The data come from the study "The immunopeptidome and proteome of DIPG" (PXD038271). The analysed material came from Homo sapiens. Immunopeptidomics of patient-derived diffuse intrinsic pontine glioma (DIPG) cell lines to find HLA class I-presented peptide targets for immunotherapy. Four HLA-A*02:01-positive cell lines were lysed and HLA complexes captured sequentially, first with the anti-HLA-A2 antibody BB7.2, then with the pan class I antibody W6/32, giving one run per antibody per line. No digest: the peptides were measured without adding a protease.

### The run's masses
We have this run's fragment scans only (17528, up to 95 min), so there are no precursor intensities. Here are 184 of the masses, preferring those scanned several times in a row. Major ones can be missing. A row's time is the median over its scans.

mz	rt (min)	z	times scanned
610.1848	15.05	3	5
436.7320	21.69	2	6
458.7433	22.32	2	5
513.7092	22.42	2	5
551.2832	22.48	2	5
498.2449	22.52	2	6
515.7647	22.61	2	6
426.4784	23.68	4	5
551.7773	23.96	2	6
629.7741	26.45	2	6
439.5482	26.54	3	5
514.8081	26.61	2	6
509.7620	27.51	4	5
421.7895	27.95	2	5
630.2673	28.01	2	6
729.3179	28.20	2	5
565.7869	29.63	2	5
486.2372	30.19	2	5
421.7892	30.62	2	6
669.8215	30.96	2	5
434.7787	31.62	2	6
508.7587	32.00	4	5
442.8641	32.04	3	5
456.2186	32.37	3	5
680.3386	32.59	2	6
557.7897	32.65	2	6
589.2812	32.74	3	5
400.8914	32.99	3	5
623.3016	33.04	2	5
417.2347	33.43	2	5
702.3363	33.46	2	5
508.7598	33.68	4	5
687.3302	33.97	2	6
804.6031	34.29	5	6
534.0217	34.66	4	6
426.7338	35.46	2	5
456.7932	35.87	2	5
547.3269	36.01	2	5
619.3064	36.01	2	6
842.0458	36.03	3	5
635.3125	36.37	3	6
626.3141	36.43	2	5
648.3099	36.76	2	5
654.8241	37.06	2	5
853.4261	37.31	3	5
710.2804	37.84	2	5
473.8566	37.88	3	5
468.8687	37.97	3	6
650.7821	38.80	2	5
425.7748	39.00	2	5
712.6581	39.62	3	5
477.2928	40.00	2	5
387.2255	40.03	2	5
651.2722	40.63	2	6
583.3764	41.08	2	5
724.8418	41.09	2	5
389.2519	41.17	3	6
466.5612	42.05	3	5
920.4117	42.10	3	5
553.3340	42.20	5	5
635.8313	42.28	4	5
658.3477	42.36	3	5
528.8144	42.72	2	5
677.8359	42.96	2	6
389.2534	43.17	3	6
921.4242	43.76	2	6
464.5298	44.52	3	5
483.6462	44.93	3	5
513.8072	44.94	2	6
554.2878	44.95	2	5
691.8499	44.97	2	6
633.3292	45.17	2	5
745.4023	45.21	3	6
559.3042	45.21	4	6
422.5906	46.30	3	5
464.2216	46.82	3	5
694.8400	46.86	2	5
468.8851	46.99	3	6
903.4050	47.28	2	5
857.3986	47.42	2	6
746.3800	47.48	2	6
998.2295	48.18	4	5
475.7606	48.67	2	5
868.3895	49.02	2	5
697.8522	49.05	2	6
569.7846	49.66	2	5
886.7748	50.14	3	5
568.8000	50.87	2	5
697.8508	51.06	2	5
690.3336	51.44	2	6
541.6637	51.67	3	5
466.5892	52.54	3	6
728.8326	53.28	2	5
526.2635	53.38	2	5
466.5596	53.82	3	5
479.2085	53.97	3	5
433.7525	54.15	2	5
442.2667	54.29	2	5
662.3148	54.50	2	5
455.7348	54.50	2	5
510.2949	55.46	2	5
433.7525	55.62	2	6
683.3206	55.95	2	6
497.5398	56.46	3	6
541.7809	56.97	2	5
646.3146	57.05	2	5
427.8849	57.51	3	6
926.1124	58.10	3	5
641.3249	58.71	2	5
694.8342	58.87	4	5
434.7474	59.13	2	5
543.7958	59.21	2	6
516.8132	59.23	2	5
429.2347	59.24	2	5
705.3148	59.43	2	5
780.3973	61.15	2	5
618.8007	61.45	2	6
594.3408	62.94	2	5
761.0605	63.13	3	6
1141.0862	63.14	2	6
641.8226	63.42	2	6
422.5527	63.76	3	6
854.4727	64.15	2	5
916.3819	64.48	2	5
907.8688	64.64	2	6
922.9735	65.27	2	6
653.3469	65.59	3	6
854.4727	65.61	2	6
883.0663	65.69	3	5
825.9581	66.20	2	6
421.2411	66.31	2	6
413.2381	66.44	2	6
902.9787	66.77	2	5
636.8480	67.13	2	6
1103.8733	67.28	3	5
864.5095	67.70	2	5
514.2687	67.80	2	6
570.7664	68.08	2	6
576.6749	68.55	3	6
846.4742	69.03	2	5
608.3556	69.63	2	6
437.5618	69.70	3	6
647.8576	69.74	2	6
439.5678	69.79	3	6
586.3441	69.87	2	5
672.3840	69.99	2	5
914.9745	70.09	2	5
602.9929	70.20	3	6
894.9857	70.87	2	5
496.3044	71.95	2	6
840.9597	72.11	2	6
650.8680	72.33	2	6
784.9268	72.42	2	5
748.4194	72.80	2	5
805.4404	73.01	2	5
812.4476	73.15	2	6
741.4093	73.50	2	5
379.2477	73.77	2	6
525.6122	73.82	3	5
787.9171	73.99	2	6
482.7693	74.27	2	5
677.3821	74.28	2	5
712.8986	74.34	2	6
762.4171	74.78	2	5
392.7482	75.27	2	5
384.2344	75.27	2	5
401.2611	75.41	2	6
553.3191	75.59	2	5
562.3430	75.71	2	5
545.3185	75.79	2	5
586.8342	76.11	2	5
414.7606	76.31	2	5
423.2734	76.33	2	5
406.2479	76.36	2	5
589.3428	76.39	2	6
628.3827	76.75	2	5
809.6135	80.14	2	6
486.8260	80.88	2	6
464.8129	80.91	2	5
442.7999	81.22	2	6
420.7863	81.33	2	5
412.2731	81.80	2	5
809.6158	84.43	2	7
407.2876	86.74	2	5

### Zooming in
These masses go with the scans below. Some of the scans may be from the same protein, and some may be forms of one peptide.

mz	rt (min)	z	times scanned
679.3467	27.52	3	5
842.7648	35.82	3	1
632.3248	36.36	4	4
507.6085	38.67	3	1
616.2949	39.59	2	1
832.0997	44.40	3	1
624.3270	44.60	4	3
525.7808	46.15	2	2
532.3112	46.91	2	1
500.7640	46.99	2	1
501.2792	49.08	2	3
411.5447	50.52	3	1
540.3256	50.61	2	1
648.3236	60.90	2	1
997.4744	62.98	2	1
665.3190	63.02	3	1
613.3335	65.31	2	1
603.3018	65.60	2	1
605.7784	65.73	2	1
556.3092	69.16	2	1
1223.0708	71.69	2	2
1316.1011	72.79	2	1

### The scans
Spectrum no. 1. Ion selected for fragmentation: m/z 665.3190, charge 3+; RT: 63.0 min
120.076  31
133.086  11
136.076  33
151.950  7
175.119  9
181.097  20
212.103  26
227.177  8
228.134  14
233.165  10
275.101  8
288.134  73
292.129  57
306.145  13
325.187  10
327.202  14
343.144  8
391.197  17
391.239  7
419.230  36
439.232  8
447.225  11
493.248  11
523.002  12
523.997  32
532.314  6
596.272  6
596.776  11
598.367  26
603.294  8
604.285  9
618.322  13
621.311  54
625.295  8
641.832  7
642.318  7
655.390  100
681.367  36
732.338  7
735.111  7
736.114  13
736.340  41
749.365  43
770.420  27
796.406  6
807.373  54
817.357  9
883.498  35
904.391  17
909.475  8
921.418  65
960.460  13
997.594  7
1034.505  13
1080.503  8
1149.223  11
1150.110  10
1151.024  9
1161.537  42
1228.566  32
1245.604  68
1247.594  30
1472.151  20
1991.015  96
Peptide call: YQVLNMPNLNADQRNGF
Match confidence: 90%
Source protein: Immunoglobulin G-binding protein A (spa, P38507, Staphylococcus aureus), a common contaminant
Ion assignments:
120.076  31 <?>
133.086  11 <?>
136.076  33 <immonium Y>
151.950  7 <?>
175.119  9 <?>
181.097  20 <?>
212.103  26 <?>
227.177  8 <?>
228.134  14 <?>
233.165  10 <?>
275.101  8 <b2-NH3>
288.134  73 <?>
292.129  57 <b2>
306.145  13 <?>
325.187  10 <internal PNL>
327.202  14 <internal VLN>
343.144  8 <internal NMP>
391.197  17 <b3>
391.239  7 <?>
419.230  36 <?>
439.232  8 <internal PNLN>
447.225  11 <?>
493.248  11 <y4>
523.002  12 <?>
523.997  32 <?>
532.314  6 <?>
596.272  6 <?>
596.776  11 <?>
598.367  26 <?>
603.294  8 <?>
604.285  9 <y5-NH3>
618.322  13 <b5>
621.311  54 <y5>
625.295  8 <internal PNLNAD>
641.832  7 <?>
642.318  7 <?>
655.390  100 <?>
681.367  36 <?>
732.338  7 <b6-NH3>
735.111  7 <?>
736.114  13 <?>
736.340  41 <y6>
749.365  43 <b6>
770.420  27 <?>
796.406  6 <?>
807.373  54 <y7>
817.357  9 <?>
883.498  35 <?>
904.391  17 <y8-NH3>
909.475  8 <?>
921.418  65 <y8>
960.460  13 <b8>
997.594  7 <?>
1034.505  13 <y9>
1080.503  8 <?>
1149.223  11 <?>
1150.110  10 <?>
1151.024  9 <?>
1161.537  42 <?>
1228.566  32 <y11-NH3>
1245.604  68 <y11>
1247.594  30 <?>
1472.151  20 <?>
1991.015  96 <?>

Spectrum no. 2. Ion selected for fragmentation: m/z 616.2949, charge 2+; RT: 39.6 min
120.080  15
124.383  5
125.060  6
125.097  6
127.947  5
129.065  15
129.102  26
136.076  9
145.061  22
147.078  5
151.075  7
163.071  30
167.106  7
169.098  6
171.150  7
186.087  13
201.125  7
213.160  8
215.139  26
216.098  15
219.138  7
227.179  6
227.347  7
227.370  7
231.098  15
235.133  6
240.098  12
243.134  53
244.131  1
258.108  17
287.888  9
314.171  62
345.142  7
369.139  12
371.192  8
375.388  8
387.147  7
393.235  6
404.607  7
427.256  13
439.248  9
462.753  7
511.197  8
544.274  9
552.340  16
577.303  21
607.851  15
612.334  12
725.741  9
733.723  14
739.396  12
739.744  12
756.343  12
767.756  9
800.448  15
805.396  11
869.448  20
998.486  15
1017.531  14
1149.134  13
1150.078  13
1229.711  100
Peptide call: LEALGQEQEAGS
Match confidence: 98%
Source protein: PRA1 family protein 2 (PRAF2, O60831)
Ion assignments:
120.080  15 <?>
124.383  5 <?>
125.060  6 <?>
125.097  6 <?>
127.947  5 <?>
129.065  15 <?>
129.102  26 <?>
136.076  9 <?>
145.061  22 <y2-H2O>
147.078  5 <?>
151.075  7 <?>
163.071  30 <y2>
167.106  7 <?>
169.098  6 <?>
171.150  7 <?>
186.087  13 <?>
201.125  7 <?>
213.160  8 <?>
215.139  26 <a2>
216.098  15 <y3-H2O>
219.138  7 <?>
227.179  6 <?>
227.347  7 <?>
227.370  7 <?>
231.098  15 <?>
235.133  6 <?>
240.098  12 <internal EAG-H2O>
243.134  53 <b2>
244.131  1 <?>
258.108  17 <internal EAG>
287.888  9 <?>
314.171  62 <b3>
345.142  7 <y4-H2O>
369.139  12 <?>
371.192  8 <internal EALG>
375.388  8 <?>
387.147  7 <?>
393.235  6 <?>
404.607  7 <?>
427.256  13 <b4>
439.248  9 <?>
462.753  7 <?>
511.197  8 <?>
544.274  9 <?>
552.340  16 <?>
577.303  21 <?>
607.851  15 <?>
612.334  12 <b6>
725.741  9 <?>
733.723  14 <?>
739.396  12 <?>
739.744  12 <?>
756.343  12 <?>
767.756  9 <?>
800.448  15 <?>
805.396  11 <?>
869.448  20 <b8>
998.486  15 <b9>
1017.531  14 <?>
1149.134  13 <?>
1150.078  13 <?>
1229.711  100 <?>

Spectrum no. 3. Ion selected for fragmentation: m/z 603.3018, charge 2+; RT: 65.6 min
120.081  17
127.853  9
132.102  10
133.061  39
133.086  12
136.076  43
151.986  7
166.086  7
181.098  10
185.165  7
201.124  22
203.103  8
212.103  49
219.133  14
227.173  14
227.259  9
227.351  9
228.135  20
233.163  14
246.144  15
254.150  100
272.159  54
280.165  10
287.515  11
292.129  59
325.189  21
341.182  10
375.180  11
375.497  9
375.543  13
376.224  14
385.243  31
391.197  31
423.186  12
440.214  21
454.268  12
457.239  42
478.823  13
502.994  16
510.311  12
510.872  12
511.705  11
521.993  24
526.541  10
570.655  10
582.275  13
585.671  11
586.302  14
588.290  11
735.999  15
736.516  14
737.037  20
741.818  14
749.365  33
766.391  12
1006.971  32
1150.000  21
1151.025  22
Relative to scan 1, this peptide measures about 788.35 Da lighter. The peaks in common include that scan's b2, b3 and b6.
Peptide call: YQVLNMPNLN
Match confidence: 99%
Source protein: Immunoglobulin G-binding protein A (spa, P38507, Staphylococcus aureus), a common contaminant
Ion assignments:
120.081  17 <?>
127.853  9 <?>
132.102  10 <?>
133.061  39 <y1>
133.086  12 <?>
136.076  43 <immonium Y>
151.986  7 <?>
166.086  7 <?>
181.098  10 <?>
185.165  7 <?>
201.124  22 <?>
203.103  8 <?>
212.103  49 <?>
219.133  14 <?>
227.173  14 <?>
227.259  9 <?>
227.351  9 <?>
228.135  20 <y2-H2O>
233.163  14 <?>
246.144  15 <y2>
254.150  100 <?>
272.159  54 <?>
280.165  10 <?>
287.515  11 <?>
292.129  59 <b2>
325.189  21 <internal PNL>
341.182  10 <?>
375.180  11 <?>
375.497  9 <?>
375.543  13 <?>
376.224  14 <?>
385.243  31 <?>
391.197  31 <b3>
423.186  12 <?>
440.214  21 <y4-NH3>
454.268  12 <?>
457.239  42 <y4>
478.823  13 <?>
502.994  16 <?>
510.311  12 <?>
510.872  12 <?>
511.705  11 <?>
521.993  24 <?>
526.541  10 <?>
570.655  10 <?>
582.275  13 <?>
585.671  11 <?>
586.302  14 <?>
588.290  11 <?>
735.999  15 <?>
736.516  14 <?>
737.037  20 <?>
741.818  14 <?>
749.365  33 <b6>
766.391  12 <?>
1006.971  32 <?>
1150.000  21 <?>
1151.025  22 <?>

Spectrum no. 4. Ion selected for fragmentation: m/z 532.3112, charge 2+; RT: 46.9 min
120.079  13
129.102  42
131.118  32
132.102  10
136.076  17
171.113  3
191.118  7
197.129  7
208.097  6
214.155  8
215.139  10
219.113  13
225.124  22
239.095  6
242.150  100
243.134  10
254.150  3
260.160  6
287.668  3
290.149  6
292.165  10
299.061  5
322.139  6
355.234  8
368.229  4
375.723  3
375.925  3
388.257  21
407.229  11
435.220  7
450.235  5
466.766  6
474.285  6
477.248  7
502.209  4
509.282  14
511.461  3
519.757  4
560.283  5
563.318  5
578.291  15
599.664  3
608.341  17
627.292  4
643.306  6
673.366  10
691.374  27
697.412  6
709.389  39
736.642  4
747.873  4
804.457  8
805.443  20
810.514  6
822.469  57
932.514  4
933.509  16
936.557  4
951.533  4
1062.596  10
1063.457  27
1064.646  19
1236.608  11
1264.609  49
Peptide call: LQITGYKQL
Match confidence: 99%
Source protein: ELMO domain-containing protein 2 (ELMOD2, Q8IZ81)
Ion assignments:
120.079  13 <?>
129.102  42 <?>
131.118  32 <?>
132.102  10 <y1>
136.076  17 <immonium Y>
171.113  3 <?>
191.118  7 <?>
197.129  7 <internal IT-H2O>
208.097  6 <?>
214.155  8 <a2>
215.139  10 <internal IT>
219.113  13 <?>
225.124  22 <b2-NH3>
239.095  6 <?>
242.150  100 <b2>
243.134  10 <y2-NH3>
254.150  3 <?>
260.160  6 <y2>
287.668  3 <?>
290.149  6 <?>
292.165  10 <internal YK>
299.061  5 <?>
322.139  6 <internal TGY>
355.234  8 <b3>
368.229  4 <?>
375.723  3 <?>
375.925  3 <?>
388.257  21 <y3>
407.229  11 <?>
435.220  7 <internal ITGY>
450.235  5 <internal TGYK>
466.766  6 <b8 2+>
474.285  6 <?>
477.248  7 <internal GYKQ>
502.209  4 <?>
509.282  14 <?>
511.461  3 <?>
519.757  4 <?>
560.283  5 <?>
563.318  5 <?>
578.291  15 <?>
599.664  3 <?>
608.341  17 <y5>
627.292  4 <?>
643.306  6 <?>
673.366  10 <?>
691.374  27 <y6-H2O>
697.412  6 <?>
709.389  39 <y6>
736.642  4 <?>
747.873  4 <?>
804.457  8 <b7>
805.443  20 <y7-NH3>
810.514  6 <?>
822.469  57 <y7>
932.514  4 <b8>
933.509  16 <y8-NH3>
936.557  4 <?>
951.533  4 <?>
1062.596  10 <?>
1063.457  27 <?>
1064.646  19 <?>
1236.608  11 <?>
1264.609  49 <?>

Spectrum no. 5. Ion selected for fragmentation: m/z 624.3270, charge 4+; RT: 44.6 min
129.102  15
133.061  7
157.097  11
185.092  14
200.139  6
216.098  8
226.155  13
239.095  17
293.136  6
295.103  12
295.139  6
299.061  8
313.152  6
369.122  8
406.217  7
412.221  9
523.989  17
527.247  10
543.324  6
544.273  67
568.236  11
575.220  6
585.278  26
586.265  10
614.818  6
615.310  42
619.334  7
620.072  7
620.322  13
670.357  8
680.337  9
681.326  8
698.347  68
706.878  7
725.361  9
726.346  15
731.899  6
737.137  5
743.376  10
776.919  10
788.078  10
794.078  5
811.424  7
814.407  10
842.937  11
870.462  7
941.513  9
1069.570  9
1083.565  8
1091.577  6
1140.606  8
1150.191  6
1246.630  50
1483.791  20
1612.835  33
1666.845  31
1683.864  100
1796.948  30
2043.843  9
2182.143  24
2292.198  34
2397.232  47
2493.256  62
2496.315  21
Peptide call: PSQSANLLAEAKKLNDAQAPKADN
Match confidence: 99%
Source protein: Immunoglobulin G-binding protein A (spa, P38507, Staphylococcus aureus), a common contaminant
Ion assignments:
129.102  15 <?>
133.061  7 <y1>
157.097  11 <a2>
185.092  14 <b2>
200.139  6 <internal AK>
216.098  8 <internal SQ>
226.155  13 <internal PK>
239.095  17 <?>
293.136  6 <?>
295.103  12 <?>
295.139  6 <b3-H2O>
299.061  8 <?>
313.152  6 <b3>
369.122  8 <?>
406.217  7 <?>
412.221  9 <internal PKAD>
523.989  17 <?>
527.247  10 <y5-NH3>
543.324  6 <?>
544.273  67 <y5>
568.236  11 <b6-NH3>
575.220  6 <?>
585.278  26 <?>
586.265  10 <?>
614.818  6 <?>
615.310  42 <y6>
619.334  7 <?>
620.072  7 <precursor-NH3 4+>
620.322  13 <precursor-NH3 4+ isotope>
670.357  8 <?>
680.337  9 <b7-H2O>
681.326  8 <b7-NH3>
698.347  68 <b7>
706.878  7 <y13 2+>
725.361  9 <y7-H2O>
726.346  15 <y7-NH3>
731.899  6 <?>
737.137  5 <?>
743.376  10 <y7>
776.919  10 <?>
788.078  10 <b23 3+>
794.078  5 <?>
811.424  7 <b8>
814.407  10 <y8>
842.937  11 <?>
870.462  7 <?>
941.513  9 <?>
1069.570  9 <?>
1083.565  8 <?>
1091.577  6 <y21 2+>
1140.606  8 <?>
1150.191  6 <?>
1246.630  50 <?>
1483.791  20 <y14>
1612.835  33 <y15>
1666.845  31 <y16-NH3>
1683.864  100 <y16>
1796.948  30 <y17>
2043.843  9 <?>
2182.143  24 <y21>
2292.198  34 <y22-H2O>
2397.232  47 <y23>
2493.256  62 <?>
2496.315  21 <?>

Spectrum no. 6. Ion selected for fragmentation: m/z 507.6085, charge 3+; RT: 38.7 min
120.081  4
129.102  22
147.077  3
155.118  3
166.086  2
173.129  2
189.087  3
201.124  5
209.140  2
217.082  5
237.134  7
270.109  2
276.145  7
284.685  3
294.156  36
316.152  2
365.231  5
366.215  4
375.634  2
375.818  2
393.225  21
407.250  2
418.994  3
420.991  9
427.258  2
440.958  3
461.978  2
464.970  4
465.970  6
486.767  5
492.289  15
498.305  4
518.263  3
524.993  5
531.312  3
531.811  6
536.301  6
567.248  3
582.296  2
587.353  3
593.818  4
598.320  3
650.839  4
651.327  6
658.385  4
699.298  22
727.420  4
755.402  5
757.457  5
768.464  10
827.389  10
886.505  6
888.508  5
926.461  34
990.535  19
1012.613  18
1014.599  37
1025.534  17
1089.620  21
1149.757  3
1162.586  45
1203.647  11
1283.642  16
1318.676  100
Peptide call: GVHVVKPGDTVNDIA
Match confidence: 99%
Source protein: Immunoglobulin G-binding protein A (spa, P38507, Staphylococcus aureus), a common contaminant
Ion assignments:
120.081  4 <?>
129.102  22 <a2>
147.077  3 <?>
155.118  3 <?>
166.086  2 <?>
173.129  2 <internal TV-CO>
189.087  3 <internal DT-CO>
201.124  5 <internal TV>
209.140  2 <internal VH-CO>
217.082  5 <internal DT>
237.134  7 <internal VH>
270.109  2 <internal PGD>
276.145  7 <b3-H2O>
284.685  3 <?>
294.156  36 <b3>
316.152  2 <internal DTV>
365.231  5 <a4>
366.215  4 <?>
375.634  2 <?>
375.818  2 <?>
393.225  21 <b4>
407.250  2 <?>
418.994  3 <?>
420.991  9 <?>
427.258  2 <?>
440.958  3 <?>
461.978  2 <?>
464.970  4 <?>
465.970  6 <?>
486.767  5 <b10-H2O 2+>
492.289  15 <b5>
498.305  4 <?>
518.263  3 <?>
524.993  5 <?>
531.312  3 <?>
531.811  6 <?>
536.301  6 <b11-H2O 2+>
567.248  3 <?>
582.296  2 <?>
587.353  3 <?>
593.818  4 <b12-NH3 2+>
598.320  3 <?>
650.839  4 <b13-H2O 2+>
651.327  6 <b13-NH3 2+>
658.385  4 <?>
699.298  22 <?>
727.420  4 <?>
755.402  5 <?>
757.457  5 <?>
768.464  10 <?>
827.389  10 <?>
886.505  6 <?>
888.508  5 <?>
926.461  34 <?>
990.535  19 <b10>
1012.613  18 <?>
1014.599  37 <?>
1025.534  17 <?>
1089.620  21 <?>
1149.757  3 <?>
1162.586  45 <?>
1203.647  11 <b12>
1283.642  16 <?>
1318.676  100 <b13>

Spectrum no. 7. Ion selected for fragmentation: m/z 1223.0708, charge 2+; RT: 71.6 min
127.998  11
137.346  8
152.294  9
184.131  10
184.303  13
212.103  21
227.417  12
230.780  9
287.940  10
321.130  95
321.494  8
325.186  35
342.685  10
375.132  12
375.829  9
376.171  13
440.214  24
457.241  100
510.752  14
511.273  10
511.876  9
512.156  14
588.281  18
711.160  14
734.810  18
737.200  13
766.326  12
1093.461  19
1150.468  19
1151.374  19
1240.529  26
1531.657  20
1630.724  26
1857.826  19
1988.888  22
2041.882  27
Compared with scan 3, the neutral mass is about 1239.54 Da heavier. The peaks in common include scan 3's y4. Moved by the same mass: scan 3's b2 to 1531.657 (b13 here), b3 to 1630.724 (b14 here), b6 to 1988.888 (b17 here).
Peptide call: AQHDEAQQNAFYQVLNMPNLN
Match confidence: 90%
Source protein: Immunoglobulin G-binding protein A (spa, P38507, Staphylococcus aureus), a common contaminant
Ion assignments:
127.998  11 <?>
137.346  8 <?>
152.294  9 <?>
184.131  10 <?>
184.303  13 <?>
212.103  21 <?>
227.417  12 <?>
230.780  9 <?>
287.940  10 <?>
321.130  95 <?>
321.494  8 <?>
325.186  35 <internal PNL>
342.685  10 <?>
375.132  12 <?>
375.829  9 <?>
376.171  13 <?>
440.214  24 <y4-NH3>
457.241  100 <y4>
510.752  14 <?>
511.273  10 <?>
511.876  9 <?>
512.156  14 <?>
588.281  18 <y5>
711.160  14 <?>
734.810  18 <?>
737.200  13 <?>
766.326  12 <b13 2+>
1093.461  19 <b10>
1150.468  19 <?>
1151.374  19 <?>
1240.529  26 <b11>
1531.657  20 <b13>
1630.724  26 <b14>
1857.826  19 <b16>
1988.888  22 <b17>
2041.882  27 <?>

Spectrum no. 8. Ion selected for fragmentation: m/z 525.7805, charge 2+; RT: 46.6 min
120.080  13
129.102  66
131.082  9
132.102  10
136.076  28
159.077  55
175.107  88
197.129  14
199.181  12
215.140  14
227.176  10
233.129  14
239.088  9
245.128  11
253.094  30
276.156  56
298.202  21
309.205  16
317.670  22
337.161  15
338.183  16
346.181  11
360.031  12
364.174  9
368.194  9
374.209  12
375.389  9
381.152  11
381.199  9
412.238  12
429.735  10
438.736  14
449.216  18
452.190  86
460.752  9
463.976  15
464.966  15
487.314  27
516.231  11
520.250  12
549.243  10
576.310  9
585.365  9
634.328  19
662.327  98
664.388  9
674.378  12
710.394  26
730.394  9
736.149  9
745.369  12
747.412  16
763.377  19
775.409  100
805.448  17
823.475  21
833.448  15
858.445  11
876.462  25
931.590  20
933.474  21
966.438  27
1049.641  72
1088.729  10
Peptide call: AQHDPLLTGV
Match confidence: 99%
Source protein: Guanine nucleotide-binding protein G(I)/G(S)/G(O) subunit gamma-5B (GNG5B, A0A804HLA8) (or a close relative)
Ion assignments:
120.080  13 <?>
129.102  66 <?>
131.082  9 <?>
132.102  10 <?>
136.076  28 <?>
159.077  55 <?>
175.107  88 <y2>
197.129  14 <?>
199.181  12 <?>
215.140  14 <?>
227.176  10 <?>
233.129  14 <?>
239.088  9 <?>
245.128  11 <?>
253.094  30 <?>
276.156  56 <y3>
298.202  21 <?>
309.205  16 <?>
317.670  22 <?>
337.161  15 <b3>
338.183  16 <?>
346.181  11 <?>
360.031  12 <?>
364.174  9 <?>
368.194  9 <?>
374.209  12 <?>
375.389  9 <?>
381.152  11 <internal QHD>
381.199  9 <?>
412.238  12 <?>
429.735  10 <b8-H2O 2+>
438.736  14 <b8 2+>
449.216  18 <?>
452.190  86 <b4>
460.752  9 <?>
463.976  15 <?>
464.966  15 <?>
487.314  27 <?>
516.231  11 <?>
520.250  12 <?>
549.243  10 <b5>
576.310  9 <?>
585.365  9 <?>
634.328  19 <a6>
662.327  98 <b6>
664.388  9 <?>
674.378  12 <?>
710.394  26 <?>
730.394  9 <?>
736.149  9 <?>
745.369  12 <?>
747.412  16 <a7>
763.377  19 <?>
775.409  100 <b7>
805.448  17 <?>
823.475  21 <?>
833.448  15 <y8-H2O>
858.445  11 <b8-H2O>
876.462  25 <b8>
931.590  20 <?>
933.474  21 <b9>
966.438  27 <?>
1049.641  72 <?>
1088.729  10 <?>

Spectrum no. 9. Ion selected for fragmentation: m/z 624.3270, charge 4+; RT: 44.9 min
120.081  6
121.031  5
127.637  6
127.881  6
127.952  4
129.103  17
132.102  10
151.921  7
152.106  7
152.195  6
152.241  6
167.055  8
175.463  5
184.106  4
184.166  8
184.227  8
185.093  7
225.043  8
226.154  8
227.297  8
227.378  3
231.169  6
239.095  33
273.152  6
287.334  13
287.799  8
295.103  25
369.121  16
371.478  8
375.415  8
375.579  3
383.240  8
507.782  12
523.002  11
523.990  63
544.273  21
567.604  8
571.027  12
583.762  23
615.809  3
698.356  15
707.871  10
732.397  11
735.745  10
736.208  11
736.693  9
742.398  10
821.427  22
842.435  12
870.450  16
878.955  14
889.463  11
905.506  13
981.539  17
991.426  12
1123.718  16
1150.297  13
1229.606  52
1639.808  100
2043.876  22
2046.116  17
Peptide call: none found

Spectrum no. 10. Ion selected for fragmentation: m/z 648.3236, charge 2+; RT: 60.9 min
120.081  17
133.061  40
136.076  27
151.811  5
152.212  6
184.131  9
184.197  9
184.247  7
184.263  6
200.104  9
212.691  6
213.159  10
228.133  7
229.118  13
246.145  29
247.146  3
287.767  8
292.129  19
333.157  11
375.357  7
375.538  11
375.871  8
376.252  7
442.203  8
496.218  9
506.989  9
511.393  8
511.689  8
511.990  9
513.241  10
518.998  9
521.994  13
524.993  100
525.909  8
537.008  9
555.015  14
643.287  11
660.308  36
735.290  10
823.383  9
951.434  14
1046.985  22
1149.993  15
Peptide call: AQQNAFYQVLN
Match confidence: 99%
Source protein: Immunoglobulin G-binding protein A (spa, P38507, Staphylococcus aureus), a common contaminant
Ion assignments:
120.081  17 <immonium F>
133.061  40 <y1>
136.076  27 <immonium Y>
151.811  5 <?>
152.212  6 <?>
184.131  9 <?>
184.197  9 <?>
184.247  7 <?>
184.263  6 <?>
200.104  9 <b2>
212.691  6 <?>
213.159  10 <?>
228.133  7 <y2-H2O>
229.118  13 <y2-NH3>
246.145  29 <y2>
247.146  3 <?>
287.767  8 <?>
292.129  19 <?>
333.157  11 <internal NAF>
375.357  7 <?>
375.538  11 <?>
375.871  8 <?>
376.252  7 <?>
442.203  8 <b4>
496.218  9 <b5-NH3>
506.989  9 <?>
511.393  8 <?>
511.689  8 <?>
511.990  9 <?>
513.241  10 <b5>
518.998  9 <?>
521.994  13 <?>
524.993  100 <?>
525.909  8 <?>
537.008  9 <?>
555.015  14 <?>
643.287  11 <b6-NH3>
660.308  36 <b6>
735.290  10 <?>
823.383  9 <b7>
951.434  14 <b8>
1046.985  22 <?>
1149.993  15 <?>

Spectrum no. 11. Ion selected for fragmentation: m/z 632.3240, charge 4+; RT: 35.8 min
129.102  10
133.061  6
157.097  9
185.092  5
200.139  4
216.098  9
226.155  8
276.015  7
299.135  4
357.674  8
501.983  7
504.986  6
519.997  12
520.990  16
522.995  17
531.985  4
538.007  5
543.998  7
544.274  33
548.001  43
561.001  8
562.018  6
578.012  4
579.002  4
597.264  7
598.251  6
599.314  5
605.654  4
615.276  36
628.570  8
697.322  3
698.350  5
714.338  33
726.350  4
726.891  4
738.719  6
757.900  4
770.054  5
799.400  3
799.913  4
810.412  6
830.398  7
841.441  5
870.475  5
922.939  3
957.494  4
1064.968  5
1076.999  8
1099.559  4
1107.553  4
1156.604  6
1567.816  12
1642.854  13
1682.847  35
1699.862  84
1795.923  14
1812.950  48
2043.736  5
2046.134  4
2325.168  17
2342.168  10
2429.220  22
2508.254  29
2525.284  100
Peptide call: PSQSTNVLGEAKKLNESQAPKADN
Match confidence: 90%
Source protein: Immunoglobulin G-binding protein A (spa, P38507, Staphylococcus aureus), a common contaminant
Ion assignments:
129.102  10 <?>
133.061  6 <y1>
157.097  9 <a2>
185.092  5 <b2>
200.139  4 <internal AK>
216.098  9 <internal SQ>
226.155  8 <internal PK>
276.015  7 <?>
299.135  4 <?>
357.674  8 <?>
501.983  7 <?>
504.986  6 <?>
519.997  12 <?>
520.990  16 <?>
522.995  17 <?>
531.985  4 <?>
538.007  5 <?>
543.998  7 <?>
544.274  33 <y5>
548.001  43 <?>
561.001  8 <?>
562.018  6 <?>
578.012  4 <?>
579.002  4 <?>
597.264  7 <b6-H2O>
598.251  6 <b6-NH3>
599.314  5 <?>
605.654  4 <?>
615.276  36 <b6>
628.570  8 <?>
697.322  3 <b7-NH3>
698.350  5 <?>
714.338  33 <b7>
726.350  4 <y7-NH3>
726.891  4 <?>
738.719  6 <y21 3+>
757.900  4 <?>
770.054  5 <?>
799.400  3 <?>
799.913  4 <?>
810.412  6 <y23 3+>
830.398  7 <y8>
841.441  5 <y16-H2O 2+>
870.475  5 <?>
922.939  3 <?>
957.494  4 <?>
1064.968  5 <?>
1076.999  8 <?>
1099.559  4 <?>
1107.553  4 <y21 2+>
1156.604  6 <?>
1567.816  12 <b15>
1642.854  13 <y15>
1682.847  35 <y16-NH3>
1699.862  84 <y16>
1795.923  14 <y17-NH3>
1812.950  48 <y17>
2043.736  5 <?>
2046.134  4 <?>
2325.168  17 <y22-NH3>
2342.168  10 <y22>
2429.220  22 <y23>
2508.254  29 <?>
2525.284  100 <?>

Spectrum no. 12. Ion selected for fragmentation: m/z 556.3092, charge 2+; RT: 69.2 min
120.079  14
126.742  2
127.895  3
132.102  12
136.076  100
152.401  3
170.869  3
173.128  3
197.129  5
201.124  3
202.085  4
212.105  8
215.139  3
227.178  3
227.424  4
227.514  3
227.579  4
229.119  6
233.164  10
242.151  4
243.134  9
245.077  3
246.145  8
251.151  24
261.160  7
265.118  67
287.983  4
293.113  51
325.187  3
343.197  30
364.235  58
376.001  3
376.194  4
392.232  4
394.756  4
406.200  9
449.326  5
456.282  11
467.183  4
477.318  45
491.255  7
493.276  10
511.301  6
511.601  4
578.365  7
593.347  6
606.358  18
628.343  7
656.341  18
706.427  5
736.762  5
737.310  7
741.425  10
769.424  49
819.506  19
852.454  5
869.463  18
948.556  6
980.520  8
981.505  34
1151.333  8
Peptide call: YEILHLPNL
Match confidence: 99%
Source protein: Immunoglobulin G-binding protein A (spa, P38507, Staphylococcus aureus), a common contaminant
Ion assignments:
120.079  14 <?>
126.742  2 <?>
127.895  3 <?>
132.102  12 <y1>
136.076  100 <immonium Y>
152.401  3 <?>
170.869  3 <?>
173.128  3 <?>
197.129  5 <?>
201.124  3 <?>
202.085  4 <?>
212.105  8 <internal PN>
215.139  3 <internal EI-CO>
227.178  3 <?>
227.424  4 <?>
227.514  3 <?>
227.579  4 <?>
229.119  6 <y2-NH3>
233.164  10 <?>
242.151  4 <?>
243.134  9 <internal EI>
245.077  3 <?>
246.145  8 <y2>
251.151  24 <internal LH>
261.160  7 <?>
265.118  67 <a2>
287.983  4 <?>
293.113  51 <b2>
325.187  3 <y3-H2O>
343.197  30 <y3>
364.235  58 <internal ILH>
376.001  3 <?>
376.194  4 <?>
392.232  4 <?>
394.756  4 <?>
406.200  9 <b3>
449.326  5 <?>
456.282  11 <y4>
467.183  4 <?>
477.318  45 <internal ILHL>
491.255  7 <?>
493.276  10 <internal EILH>
511.301  6 <?>
511.601  4 <?>
578.365  7 <?>
593.347  6 <y5>
606.358  18 <?>
628.343  7 <a5>
656.341  18 <b5>
706.427  5 <y6>
736.762  5 <?>
737.310  7 <?>
741.425  10 <a6>
769.424  49 <b6>
819.506  19 <y7>
852.454  5 <?>
869.463  18 <?>
948.556  6 <y8>
980.520  8 <b8>
981.505  34 <?>
1151.333  8 <?>

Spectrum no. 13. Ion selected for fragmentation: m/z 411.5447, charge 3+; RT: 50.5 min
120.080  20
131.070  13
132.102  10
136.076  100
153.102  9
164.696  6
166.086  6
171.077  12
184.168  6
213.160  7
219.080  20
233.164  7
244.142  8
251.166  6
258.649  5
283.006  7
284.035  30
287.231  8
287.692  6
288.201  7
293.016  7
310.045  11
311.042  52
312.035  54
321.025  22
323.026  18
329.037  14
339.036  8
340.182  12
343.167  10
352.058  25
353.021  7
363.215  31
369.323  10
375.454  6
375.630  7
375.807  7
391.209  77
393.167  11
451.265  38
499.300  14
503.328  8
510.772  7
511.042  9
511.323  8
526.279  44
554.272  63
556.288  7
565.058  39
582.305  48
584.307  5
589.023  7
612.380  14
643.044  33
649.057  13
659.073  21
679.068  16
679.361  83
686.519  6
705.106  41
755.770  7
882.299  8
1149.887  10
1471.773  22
Peptide call: RSFYPMLRY
Match confidence: 95%
Source protein: Nesprin-2 (SYNE2, Q8WXH0)
Ion assignments:
120.080  20 <immonium F>
131.070  13 <?>
132.102  10 <?>
136.076  100 <immonium Y>
153.102  9 <?>
164.696  6 <?>
166.086  6 <?>
171.077  12 <?>
184.168  6 <?>
213.160  7 <?>
219.080  20 <?>
233.164  7 <?>
244.142  8 <b2>
251.166  6 <?>
258.649  5 <?>
283.006  7 <?>
284.035  30 <?>
287.231  8 <?>
287.692  6 <?>
288.201  7 <?>
293.016  7 <?>
310.045  11 <?>
311.042  52 <?>
312.035  54 <?>
321.025  22 <?>
323.026  18 <?>
329.037  14 <?>
339.036  8 <?>
340.182  12 <y5 2+>
343.167  10 <?>
352.058  25 <?>
353.021  7 <?>
363.215  31 <a3>
369.323  10 <?>
375.454  6 <?>
375.630  7 <?>
375.807  7 <?>
391.209  77 <b3>
393.167  11 <?>
451.265  38 <y3>
499.300  14 <?>
503.328  8 <?>
510.772  7 <?>
511.042  9 <?>
511.323  8 <?>
526.279  44 <b8 2+>
554.272  63 <b4>
556.288  7 <?>
565.058  39 <?>
582.305  48 <y4>
584.307  5 <?>
589.023  7 <?>
612.380  14 <?>
643.044  33 <?>
649.057  13 <?>
659.073  21 <?>
679.068  16 <?>
679.361  83 <y5>
686.519  6 <?>
705.106  41 <?>
755.770  7 <?>
882.299  8 <?>
1149.887  10 <?>
1471.773  22 <?>

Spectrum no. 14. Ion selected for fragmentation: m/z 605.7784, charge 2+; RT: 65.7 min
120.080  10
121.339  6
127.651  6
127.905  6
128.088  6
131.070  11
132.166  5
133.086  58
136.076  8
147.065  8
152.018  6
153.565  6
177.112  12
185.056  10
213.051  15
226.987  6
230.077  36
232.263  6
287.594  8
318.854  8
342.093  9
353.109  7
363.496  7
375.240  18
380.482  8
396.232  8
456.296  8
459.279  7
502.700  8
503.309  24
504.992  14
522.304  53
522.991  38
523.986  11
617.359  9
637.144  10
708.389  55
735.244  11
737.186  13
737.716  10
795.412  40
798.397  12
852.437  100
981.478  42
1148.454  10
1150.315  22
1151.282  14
Peptide call: DNEGSWFRSL
Match confidence: 99%
Source protein: Protein NipSnap homolog 1 (NIPSNAP1, Q9BPW8)
Ion assignments:
120.080  10 <immonium F>
121.339  6 <?>
127.651  6 <?>
127.905  6 <?>
128.088  6 <?>
131.070  11 <?>
132.166  5 <?>
133.086  58 <?>
136.076  8 <?>
147.065  8 <?>
152.018  6 <?>
153.565  6 <?>
177.112  12 <?>
185.056  10 <?>
213.051  15 <b2-NH3>
226.987  6 <?>
230.077  36 <b2>
232.263  6 <?>
287.594  8 <?>
318.854  8 <?>
342.093  9 <b3-NH3>
353.109  7 <?>
363.496  7 <?>
375.240  18 <y3>
380.482  8 <?>
396.232  8 <?>
456.296  8 <?>
459.279  7 <?>
502.700  8 <?>
503.309  24 <?>
504.992  14 <?>
522.304  53 <y4>
522.991  38 <?>
523.986  11 <?>
617.359  9 <?>
637.144  10 <?>
708.389  55 <y5>
735.244  11 <?>
737.186  13 <?>
737.716  10 <?>
795.412  40 <y6>
798.397  12 <?>
852.437  100 <y7>
981.478  42 <y8>
1148.454  10 <?>
1150.315  22 <?>
1151.282  14 <?>

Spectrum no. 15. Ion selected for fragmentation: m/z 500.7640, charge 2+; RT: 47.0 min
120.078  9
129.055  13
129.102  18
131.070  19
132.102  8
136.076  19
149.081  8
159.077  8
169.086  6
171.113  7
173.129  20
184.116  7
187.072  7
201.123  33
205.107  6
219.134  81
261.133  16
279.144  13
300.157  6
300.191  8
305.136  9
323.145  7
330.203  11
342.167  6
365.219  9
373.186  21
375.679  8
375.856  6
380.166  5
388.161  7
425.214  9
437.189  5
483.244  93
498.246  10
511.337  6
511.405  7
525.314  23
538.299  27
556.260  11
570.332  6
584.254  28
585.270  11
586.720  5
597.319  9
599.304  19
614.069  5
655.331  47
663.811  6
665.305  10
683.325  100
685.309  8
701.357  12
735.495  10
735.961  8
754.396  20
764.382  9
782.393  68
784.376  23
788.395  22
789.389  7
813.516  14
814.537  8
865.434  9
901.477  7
Peptide call: GQHGGFVVTV
Match confidence: 99%
Source protein: SWI/SNF-related matrix-associated actin-dependent regulator of chromatin subfamily E member 1-related (HMG20B, Q9P0W2)
Ion assignments:
120.078  9 <immonium F>
129.055  13 <?>
129.102  18 <?>
131.070  19 <?>
132.102  8 <?>
136.076  19 <?>
149.081  8 <?>
159.077  8 <?>
169.086  6 <?>
171.113  7 <?>
173.129  20 <?>
184.116  7 <?>
187.072  7 <?>
201.123  33 <y2-H2O>
205.107  6 <?>
219.134  81 <y2>
261.133  16 <?>
279.144  13 <?>
300.157  6 <?>
300.191  8 <y3-H2O>
305.136  9 <b3-H2O>
323.145  7 <b3>
330.203  11 <?>
342.167  6 <b7 2+>
365.219  9 <?>
373.186  21 <?>
375.679  8 <?>
375.856  6 <?>
380.166  5 <b4>
388.161  7 <?>
425.214  9 <?>
437.189  5 <b5>
483.244  93 <?>
498.246  10 <?>
511.337  6 <?>
511.405  7 <?>
525.314  23 <?>
538.299  27 <?>
556.260  11 <a6>
570.332  6 <?>
584.254  28 <b6>
585.270  11 <?>
586.720  5 <?>
597.319  9 <?>
599.304  19 <?>
614.069  5 <?>
655.331  47 <a7>
663.811  6 <?>
665.305  10 <?>
683.325  100 <b7>
685.309  8 <?>
701.357  12 <?>
735.495  10 <?>
735.961  8 <?>
754.396  20 <a8>
764.382  9 <b8-H2O>
782.393  68 <b8>
784.376  23 <?>
788.395  22 <?>
789.389  7 <?>
813.516  14 <?>
814.537  8 <?>
865.434  9 <b9-H2O>
901.477  7 <?>

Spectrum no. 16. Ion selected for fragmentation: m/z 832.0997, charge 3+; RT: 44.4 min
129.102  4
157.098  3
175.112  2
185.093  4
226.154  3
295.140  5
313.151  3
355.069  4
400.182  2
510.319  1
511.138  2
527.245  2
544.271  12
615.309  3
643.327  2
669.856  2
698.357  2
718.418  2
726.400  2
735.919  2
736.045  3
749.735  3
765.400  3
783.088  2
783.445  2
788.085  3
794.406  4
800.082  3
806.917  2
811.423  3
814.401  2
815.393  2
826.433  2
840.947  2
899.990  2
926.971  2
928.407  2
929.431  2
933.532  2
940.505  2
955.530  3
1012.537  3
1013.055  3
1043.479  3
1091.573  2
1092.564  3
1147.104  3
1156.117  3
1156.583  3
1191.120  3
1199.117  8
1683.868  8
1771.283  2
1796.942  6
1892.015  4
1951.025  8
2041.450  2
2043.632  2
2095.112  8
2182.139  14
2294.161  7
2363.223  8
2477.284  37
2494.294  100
Same neutral mass as scan 5, in a different charge state and at about the same time. The peaks in common include scan 5's b8, y5, y6, y8, y16, y17, y21 and y21 2+.
Peptide call: PSQSANLLAEAKKLNDAQAPKADN
Match confidence: 99%
Source protein: Immunoglobulin G-binding protein A (spa, P38507, Staphylococcus aureus), a common contaminant
Ion assignments:
129.102  4 <?>
157.098  3 <a2>
175.112  2 <?>
185.093  4 <b2>
226.154  3 <?>
295.140  5 <b3-H2O>
313.151  3 <b3>
355.069  4 <?>
400.182  2 <b4>
510.319  1 <?>
511.138  2 <?>
527.245  2 <y5-NH3>
544.271  12 <y5>
615.309  3 <y6>
643.327  2 <?>
669.856  2 <?>
698.357  2 <b7>
718.418  2 <?>
726.400  2 <?>
735.919  2 <?>
736.045  3 <?>
749.735  3 <?>
765.400  3 <?>
783.088  2 <?>
783.445  2 <b15 2+>
788.085  3 <?>
794.406  4 <b8-NH3>
800.082  3 <?>
806.917  2 <y15 2+>
811.423  3 <b8>
814.401  2 <y8>
815.393  2 <?>
826.433  2 <precursor-NH3 3+>
840.947  2 <b16 2+>
899.990  2 <?>
926.971  2 <?>
928.407  2 <?>
929.431  2 <y9>
933.532  2 <?>
940.505  2 <b18 2+>
955.530  3 <y18 2+>
1012.537  3 <y19 2+>
1013.055  3 <?>
1043.479  3 <y10>
1091.573  2 <y21 2+>
1092.564  3 <?>
1147.104  3 <y22-NH3 2+>
1156.117  3 <?>
1156.583  3 <?>
1191.120  3 <?>
1199.117  8 <y23 2+>
1683.868  8 <y16>
1771.283  2 <?>
1796.942  6 <y17>
1892.015  4 <y18-H2O>
1951.025  8 <b19>
2041.450  2 <?>
2043.632  2 <?>
2095.112  8 <y20>
2182.139  14 <y21>
2294.161  7 <?>
2363.223  8 <?>
2477.284  37 <?>
2494.294  100 <precursor>

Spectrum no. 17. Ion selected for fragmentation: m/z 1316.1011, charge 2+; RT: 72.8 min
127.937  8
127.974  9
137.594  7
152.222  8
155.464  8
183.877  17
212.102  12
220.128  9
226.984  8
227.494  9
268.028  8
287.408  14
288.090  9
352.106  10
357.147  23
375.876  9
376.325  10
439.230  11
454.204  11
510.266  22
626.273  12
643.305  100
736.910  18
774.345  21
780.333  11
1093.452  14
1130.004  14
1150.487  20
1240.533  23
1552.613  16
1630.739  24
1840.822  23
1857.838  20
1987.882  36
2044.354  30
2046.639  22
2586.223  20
Relative to scan 7, the neutral mass is about 186.06 Da heavier. Recurring here: that scan's b10, b11, b14 and b16. Shifted by that mass: that scan's y4 to 643.305 (y6 here), y5 to 774.345 (y7 here).
Peptide call: AQHDEAQQNAFYQVLNMPNLNAD
Match confidence: 90%
Source protein: Immunoglobulin G-binding protein A (spa, P38507, Staphylococcus aureus), a common contaminant
Ion assignments:
127.937  8 <?>
127.974  9 <?>
137.594  7 <?>
152.222  8 <?>
155.464  8 <?>
183.877  17 <?>
212.102  12 <?>
220.128  9 <?>
226.984  8 <?>
227.494  9 <?>
268.028  8 <?>
287.408  14 <?>
288.090  9 <?>
352.106  10 <?>
357.147  23 <?>
375.876  9 <?>
376.325  10 <?>
439.230  11 <internal PNLN>
454.204  11 <?>
510.266  22 <internal PNLNA>
626.273  12 <y6-NH3>
643.305  100 <y6>
736.910  18 <?>
774.345  21 <y7>
780.333  11 <b7>
1093.452  14 <b10>
1130.004  14 <?>
1150.487  20 <?>
1240.533  23 <b11>
1552.613  16 <?>
1630.739  24 <b14>
1840.822  23 <b16-NH3>
1857.838  20 <b16>
1987.882  36 <?>
2044.354  30 <?>
2046.639  22 <?>
2586.223  20 <?>

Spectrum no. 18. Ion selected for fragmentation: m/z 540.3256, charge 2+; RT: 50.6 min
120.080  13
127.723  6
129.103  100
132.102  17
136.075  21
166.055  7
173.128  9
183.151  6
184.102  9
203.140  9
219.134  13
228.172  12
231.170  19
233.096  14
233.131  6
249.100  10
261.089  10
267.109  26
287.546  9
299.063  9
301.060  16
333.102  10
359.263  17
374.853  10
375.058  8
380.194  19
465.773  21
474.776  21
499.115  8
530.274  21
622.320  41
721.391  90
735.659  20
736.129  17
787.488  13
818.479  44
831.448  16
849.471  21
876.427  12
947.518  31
Peptide call: HEILEVKVL
Match confidence: 99%
Source protein: Alpha-2,8-sialyltransferase 8E (ST8SIA5, O15466)
Ion assignments:
120.080  13 <?>
127.723  6 <?>
129.103  100 <?>
132.102  17 <y1>
136.075  21 <?>
166.055  7 <?>
173.128  9 <?>
183.151  6 <?>
184.102  9 <?>
203.140  9 <?>
219.134  13 <?>
228.172  12 <?>
231.170  19 <y2>
233.096  14 <?>
233.131  6 <?>
249.100  10 <b2-H2O>
261.089  10 <?>
267.109  26 <b2>
287.546  9 <?>
299.063  9 <?>
301.060  16 <?>
333.102  10 <?>
359.263  17 <y3>
374.853  10 <?>
375.058  8 <?>
380.194  19 <b3>
465.773  21 <b8-H2O 2+>
474.776  21 <b8 2+>
499.115  8 <?>
530.274  21 <?>
622.320  41 <b5>
721.391  90 <b6>
735.659  20 <?>
736.129  17 <?>
787.488  13 <?>
818.479  44 <?>
831.448  16 <?>
849.471  21 <b7>
876.427  12 <?>
947.518  31 <?>

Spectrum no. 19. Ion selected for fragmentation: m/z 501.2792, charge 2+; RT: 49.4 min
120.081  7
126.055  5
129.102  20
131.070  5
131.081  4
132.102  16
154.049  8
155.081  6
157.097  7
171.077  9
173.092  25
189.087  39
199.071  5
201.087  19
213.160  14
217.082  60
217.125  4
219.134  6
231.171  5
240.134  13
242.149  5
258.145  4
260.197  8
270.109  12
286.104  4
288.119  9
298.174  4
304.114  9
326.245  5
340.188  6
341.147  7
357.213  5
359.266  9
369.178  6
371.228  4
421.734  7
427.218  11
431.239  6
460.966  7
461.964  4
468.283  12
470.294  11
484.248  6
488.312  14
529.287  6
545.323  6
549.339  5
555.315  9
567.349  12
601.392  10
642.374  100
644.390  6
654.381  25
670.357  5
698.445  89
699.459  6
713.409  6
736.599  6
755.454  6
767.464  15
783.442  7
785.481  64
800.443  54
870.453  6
Peptide call: SESPIEKVL
Match confidence: 99%
Source protein: Microtubule-associated protein 1B (MAP1B, P46821)
Ion assignments:
120.081  7 <?>
126.055  5 <?>
129.102  20 <?>
131.070  5 <?>
131.081  4 <?>
132.102  16 <y1>
154.049  8 <?>
155.081  6 <?>
157.097  7 <?>
171.077  9 <?>
173.092  25 <?>
189.087  39 <a2>
199.071  5 <b2-H2O>
201.087  19 <?>
213.160  14 <y2-H2O>
217.082  60 <b2>
217.125  4 <?>
219.134  6 <?>
231.171  5 <y2>
240.134  13 <internal EK-H2O>
242.149  5 <?>
258.145  4 <internal EK>
260.197  8 <?>
270.109  12 <?>
286.104  4 <b3-H2O>
288.119  9 <?>
298.174  4 <internal SPI>
304.114  9 <b3>
326.245  5 <?>
340.188  6 <internal PIE>
341.147  7 <?>
357.213  5 <internal EKV>
359.266  9 <y3>
369.178  6 <?>
371.228  4 <internal IEK>
421.734  7 <?>
427.218  11 <b8-NH3 2+>
431.239  6 <?>
460.966  7 <?>
461.964  4 <?>
468.283  12 <internal PIEK>
470.294  11 <y4-H2O>
484.248  6 <?>
488.312  14 <y4>
529.287  6 <?>
545.323  6 <?>
549.339  5 <?>
555.315  9 <?>
567.349  12 <internal PIEKV>
601.392  10 <y5>
642.374  100 <?>
644.390  6 <?>
654.381  25 <?>
670.357  5 <?>
698.445  89 <y6>
699.459  6 <?>
713.409  6 <?>
736.599  6 <?>
755.454  6 <?>
767.464  15 <y7-H2O>
783.442  7 <?>
785.481  64 <y7>
800.443  54 <?>
870.453  6 <b8>

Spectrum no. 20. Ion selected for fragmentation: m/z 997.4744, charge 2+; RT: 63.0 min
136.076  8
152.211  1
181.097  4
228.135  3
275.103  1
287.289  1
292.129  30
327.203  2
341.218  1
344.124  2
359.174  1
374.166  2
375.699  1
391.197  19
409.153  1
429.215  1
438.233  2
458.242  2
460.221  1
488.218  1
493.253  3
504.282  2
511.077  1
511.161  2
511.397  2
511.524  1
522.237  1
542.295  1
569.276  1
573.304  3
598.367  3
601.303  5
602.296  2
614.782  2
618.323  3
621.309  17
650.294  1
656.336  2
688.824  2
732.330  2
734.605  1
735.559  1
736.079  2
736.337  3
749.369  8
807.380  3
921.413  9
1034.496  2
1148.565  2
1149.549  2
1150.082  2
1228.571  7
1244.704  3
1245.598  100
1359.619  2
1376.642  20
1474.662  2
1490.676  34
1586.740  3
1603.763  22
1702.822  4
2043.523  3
Same neutral mass as scan 1, at another charge and at about the same time. Shared peaks include scan 1's b6, y4, y5, y6, y7, y8, y9 and y11.
Peptide call: YQVLNMPNLNADQRNGF
Match confidence: 90%
Source protein: Immunoglobulin G-binding protein A (spa, P38507, Staphylococcus aureus), a common contaminant
Ion assignments:
136.076  8 <immonium Y>
152.211  1 <?>
181.097  4 <?>
228.135  3 <internal QV>
275.103  1 <b2-NH3>
287.289  1 <?>
292.129  30 <b2>
327.203  2 <internal VLN>
341.218  1 <internal QVL>
344.124  2 <?>
359.174  1 <internal LNM>
374.166  2 <b3-NH3>
375.699  1 <?>
391.197  19 <b3>
409.153  1 <?>
429.215  1 <?>
438.233  2 <?>
458.242  2 <internal VLNM>
460.221  1 <?>
488.218  1 <?>
493.253  3 <y4>
504.282  2 <b4>
511.077  1 <?>
511.161  2 <?>
511.397  2 <?>
511.524  1 <?>
522.237  1 <?>
542.295  1 <?>
569.276  1 <?>
573.304  3 <?>
598.367  3 <?>
601.303  5 <b5-NH3>
602.296  2 <?>
614.782  2 <y11-NH3 2+>
618.323  3 <b5>
621.309  17 <y5>
650.294  1 <?>
656.336  2 <?>
688.824  2 <y12 2+>
732.330  2 <b6-NH3>
734.605  1 <?>
735.559  1 <?>
736.079  2 <?>
736.337  3 <y6>
749.369  8 <b6>
807.380  3 <y7>
921.413  9 <y8>
1034.496  2 <y9>
1148.565  2 <?>
1149.549  2 <?>
1150.082  2 <?>
1228.571  7 <y11-NH3>
1244.704  3 <?>
1245.598  100 <y11>
1359.619  2 <y12-NH3>
1376.642  20 <y12>
1474.662  2 <?>
1490.676  34 <y13>
1586.740  3 <y14-NH3>
1603.763  22 <y14>
1702.822  4 <y15>
2043.523  3 <?>

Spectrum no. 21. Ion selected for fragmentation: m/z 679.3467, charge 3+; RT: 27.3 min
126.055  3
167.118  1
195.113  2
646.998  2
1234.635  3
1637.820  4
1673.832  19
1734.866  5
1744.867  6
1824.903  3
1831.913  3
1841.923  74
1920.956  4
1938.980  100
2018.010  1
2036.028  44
Peptide call: PPPAPVQDRSPSPRHPDVS
Match confidence: 90%
Source protein: Microtubule-associated protein 1B (MAP1B, P46821)
Ion assignments:
126.055  3 <?>
167.118  1 <a2>
195.113  2 <b2>
646.998  2 <y18 3+>
1234.635  3 <y11>
1637.820  4 <?>
1673.832  19 <y15>
1734.866  5 <?>
1744.867  6 <y16>
1824.903  3 <y17-NH3>
1831.913  3 <b17>
1841.923  74 <y17>
1920.956  4 <y18-H2O>
1938.980  100 <y18>
2018.010  1 <?>
2036.028  44 <precursor>

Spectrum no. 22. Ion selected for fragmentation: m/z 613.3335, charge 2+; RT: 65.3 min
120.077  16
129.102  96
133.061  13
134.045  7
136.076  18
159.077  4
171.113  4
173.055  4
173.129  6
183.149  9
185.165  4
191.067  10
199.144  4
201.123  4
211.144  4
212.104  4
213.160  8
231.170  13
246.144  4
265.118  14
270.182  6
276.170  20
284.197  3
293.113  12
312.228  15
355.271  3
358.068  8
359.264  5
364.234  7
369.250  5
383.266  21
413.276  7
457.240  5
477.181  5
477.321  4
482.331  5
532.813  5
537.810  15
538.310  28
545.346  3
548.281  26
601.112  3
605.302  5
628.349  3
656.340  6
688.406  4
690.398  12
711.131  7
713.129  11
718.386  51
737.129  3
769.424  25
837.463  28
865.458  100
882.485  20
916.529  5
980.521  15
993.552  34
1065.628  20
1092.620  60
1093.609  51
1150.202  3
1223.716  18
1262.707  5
Relative to scan 12, the neutral mass is about 114.05 Da heavier. Shared peaks include that scan's b2, b5, b6 and b8. Shifted by that mass: scan 12's y1 to 246.144 (y2 here), y3 to 457.240 (y4 here).
Peptide call: YEILHLPNLN
Match confidence: 98%
Source protein: Immunoglobulin G-binding protein A (spa, P38507, Staphylococcus aureus), a common contaminant
Ion assignments:
120.077  16 <?>
129.102  96 <?>
133.061  13 <y1>
134.045  7 <?>
136.076  18 <immonium Y>
159.077  4 <?>
171.113  4 <?>
173.055  4 <?>
173.129  6 <?>
183.149  9 <?>
185.165  4 <?>
191.067  10 <?>
199.144  4 <?>
201.123  4 <?>
211.144  4 <?>
212.104  4 <?>
213.160  8 <?>
231.170  13 <?>
246.144  4 <y2>
265.118  14 <a2>
270.182  6 <?>
276.170  20 <?>
284.197  3 <?>
293.113  12 <b2>
312.228  15 <?>
355.271  3 <?>
358.068  8 <?>
359.264  5 <?>
364.234  7 <internal ILH>
369.250  5 <?>
383.266  21 <?>
413.276  7 <?>
457.240  5 <y4>
477.181  5 <?>
477.321  4 <internal ILHL>
482.331  5 <?>
532.813  5 <?>
537.810  15 <?>
538.310  28 <?>
545.346  3 <?>
548.281  26 <?>
601.112  3 <?>
605.302  5 <?>
628.349  3 <a5>
656.340  6 <b5>
688.406  4 <?>
690.398  12 <?>
711.131  7 <?>
713.129  11 <?>
718.386  51 <?>
737.129  3 <?>
769.424  25 <b6>
837.463  28 <?>
865.458  100 <?>
882.485  20 <?>
916.529  5 <y8-NH3>
980.521  15 <b8>
993.552  34 <?>
1065.628  20 <?>
1092.620  60 <?>
1093.609  51 <b9>
1150.202  3 <?>
1223.716  18 <?>
1262.707  5 <?>

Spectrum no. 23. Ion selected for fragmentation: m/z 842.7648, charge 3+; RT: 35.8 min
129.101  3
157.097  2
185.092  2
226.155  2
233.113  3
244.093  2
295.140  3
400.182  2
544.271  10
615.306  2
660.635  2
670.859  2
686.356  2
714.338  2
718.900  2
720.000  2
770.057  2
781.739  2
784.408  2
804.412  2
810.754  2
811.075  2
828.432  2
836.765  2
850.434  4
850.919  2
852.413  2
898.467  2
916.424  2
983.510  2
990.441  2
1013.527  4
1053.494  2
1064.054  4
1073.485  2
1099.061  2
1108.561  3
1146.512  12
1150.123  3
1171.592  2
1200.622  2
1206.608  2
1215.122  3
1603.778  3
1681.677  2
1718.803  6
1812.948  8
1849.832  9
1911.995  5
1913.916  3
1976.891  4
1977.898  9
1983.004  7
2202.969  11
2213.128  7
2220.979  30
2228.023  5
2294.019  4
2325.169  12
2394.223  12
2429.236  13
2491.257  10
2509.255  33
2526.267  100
The same neutral mass as scan 11, in a different charge state and at about the same time. Shared peaks include scan 11's b2, b7, y5, y17 and y23.
Peptide call: PSQSTNVLGEAKKLNESQAPKADN
Match confidence: 90%
Source protein: Immunoglobulin G-binding protein A (spa, P38507, Staphylococcus aureus), a common contaminant
Ion assignments:
129.101  3 <?>
157.097  2 <a2>
185.092  2 <b2>
226.155  2 <?>
233.113  3 <?>
244.093  2 <?>
295.140  3 <b3-H2O>
400.182  2 <b4>
544.271  10 <y5>
615.306  2 <y6>
660.635  2 <?>
670.859  2 <b13 2+>
686.356  2 <?>
714.338  2 <b7>
718.900  2 <b14-NH3 2+>
720.000  2 <?>
770.057  2 <?>
781.739  2 <?>
784.408  2 <?>
804.412  2 <?>
810.754  2 <?>
811.075  2 <?>
828.432  2 <?>
836.765  2 <precursor-H2O 3+>
850.434  4 <y16 2+>
850.919  2 <?>
852.413  2 <?>
898.467  2 <y17-NH3 2+>
916.424  2 <?>
983.510  2 <b19-NH3 2+>
990.441  2 <?>
1013.527  4 <y19 2+>
1053.494  2 <?>
1064.054  4 <y20 2+>
1073.485  2 <y10>
1099.061  2 <y21-NH3 2+>
1108.561  3 <?>
1146.512  12 <?>
1150.123  3 <?>
1171.592  2 <y22 2+>
1200.622  2 <?>
1206.608  2 <y23-NH3 2+>
1215.122  3 <y23 2+>
1603.778  3 <?>
1681.677  2 <?>
1718.803  6 <?>
1812.948  8 <y17>
1849.832  9 <?>
1911.995  5 <b18>
1913.916  3 <?>
1976.891  4 <?>
1977.898  9 <?>
1983.004  7 <b19>
2202.969  11 <?>
2213.128  7 <?>
2220.979  30 <?>
2228.023  5 <?>
2294.019  4 <?>
2325.169  12 <y22-NH3>
2394.223  12 <b23>
2429.236  13 <y23>
2491.257  10 <?>
2509.255  33 <?>
2526.267  100 <precursor>

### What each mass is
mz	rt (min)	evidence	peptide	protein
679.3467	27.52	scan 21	PPPAPVQDRSPSPRHPDVS	MAP1B
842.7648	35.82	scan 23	PSQSTNVLGEAKKLNESQAPKADN	spa of Staphylococcus aureus, a contaminant
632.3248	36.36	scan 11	PSQSTNVLGEAKKLNESQAPKADN	spa of Staphylococcus aureus, a contaminant
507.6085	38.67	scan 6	GVHVVKPGDTVNDIA	spa of Staphylococcus aureus, a contaminant
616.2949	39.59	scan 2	LEALGQEQEAGS	PRAF2
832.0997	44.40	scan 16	PSQSANLLAEAKKLNDAQAPKADN	spa of Staphylococcus aureus, a contaminant
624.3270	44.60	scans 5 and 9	PSQSANLLAEAKKLNDAQAPKADN	spa of Staphylococcus aureus, a contaminant
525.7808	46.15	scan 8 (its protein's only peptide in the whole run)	AQHDPLLTGV	GNG5B (or a close relative) (rests on one peptide)
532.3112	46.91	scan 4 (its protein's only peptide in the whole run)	LQITGYKQL	ELMOD2 (rests on one peptide)
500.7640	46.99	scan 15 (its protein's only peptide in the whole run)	GQHGGFVVTV	HMG20B (rests on one peptide)
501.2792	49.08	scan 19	SESPIEKVL	MAP1B
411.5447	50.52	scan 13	RSFYPMLRY	SYNE2
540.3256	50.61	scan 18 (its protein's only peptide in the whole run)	HEILEVKVL	ST8SIA5 (rests on one peptide)
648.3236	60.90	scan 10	AQQNAFYQVLN	spa of Staphylococcus aureus, a contaminant
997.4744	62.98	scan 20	YQVLNMPNLNADQRNGF	spa of Staphylococcus aureus, a contaminant
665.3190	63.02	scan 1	YQVLNMPNLNADQRNGF	spa of Staphylococcus aureus, a contaminant
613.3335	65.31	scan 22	YEILHLPNLN	spa of Staphylococcus aureus, a contaminant
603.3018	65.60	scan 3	YQVLNMPNLN	spa of Staphylococcus aureus, a contaminant
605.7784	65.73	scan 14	DNEGSWFRSL	NIPSNAP1
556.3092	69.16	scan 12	YEILHLPNL	spa of Staphylococcus aureus, a contaminant
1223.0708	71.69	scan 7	AQHDEAQQNAFYQVLNMPNLN	spa of Staphylococcus aureus, a contaminant
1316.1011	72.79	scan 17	AQHDEAQQNAFYQVLNMPNLNAD	spa of Staphylococcus aureus, a contaminant

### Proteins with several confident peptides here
- Scans 1, 3, 5, 6, 7, 10, 11, 12, 16, 17, 20, 22 and 23: 10 peptides of Immunoglobulin G-binding protein A (spa, P38507, Staphylococcus aureus), a common contaminant. These scans cover residues 37-64, 133-156, 225-234, 249-272 and 413-427 of its 508 residues.
- Scans 19 and 21: 2 peptides of Microtubule-associated protein 1B (MAP1B, P46821). These scans cover residues 1387-1395 and 2200-2218 of its 2468 residues.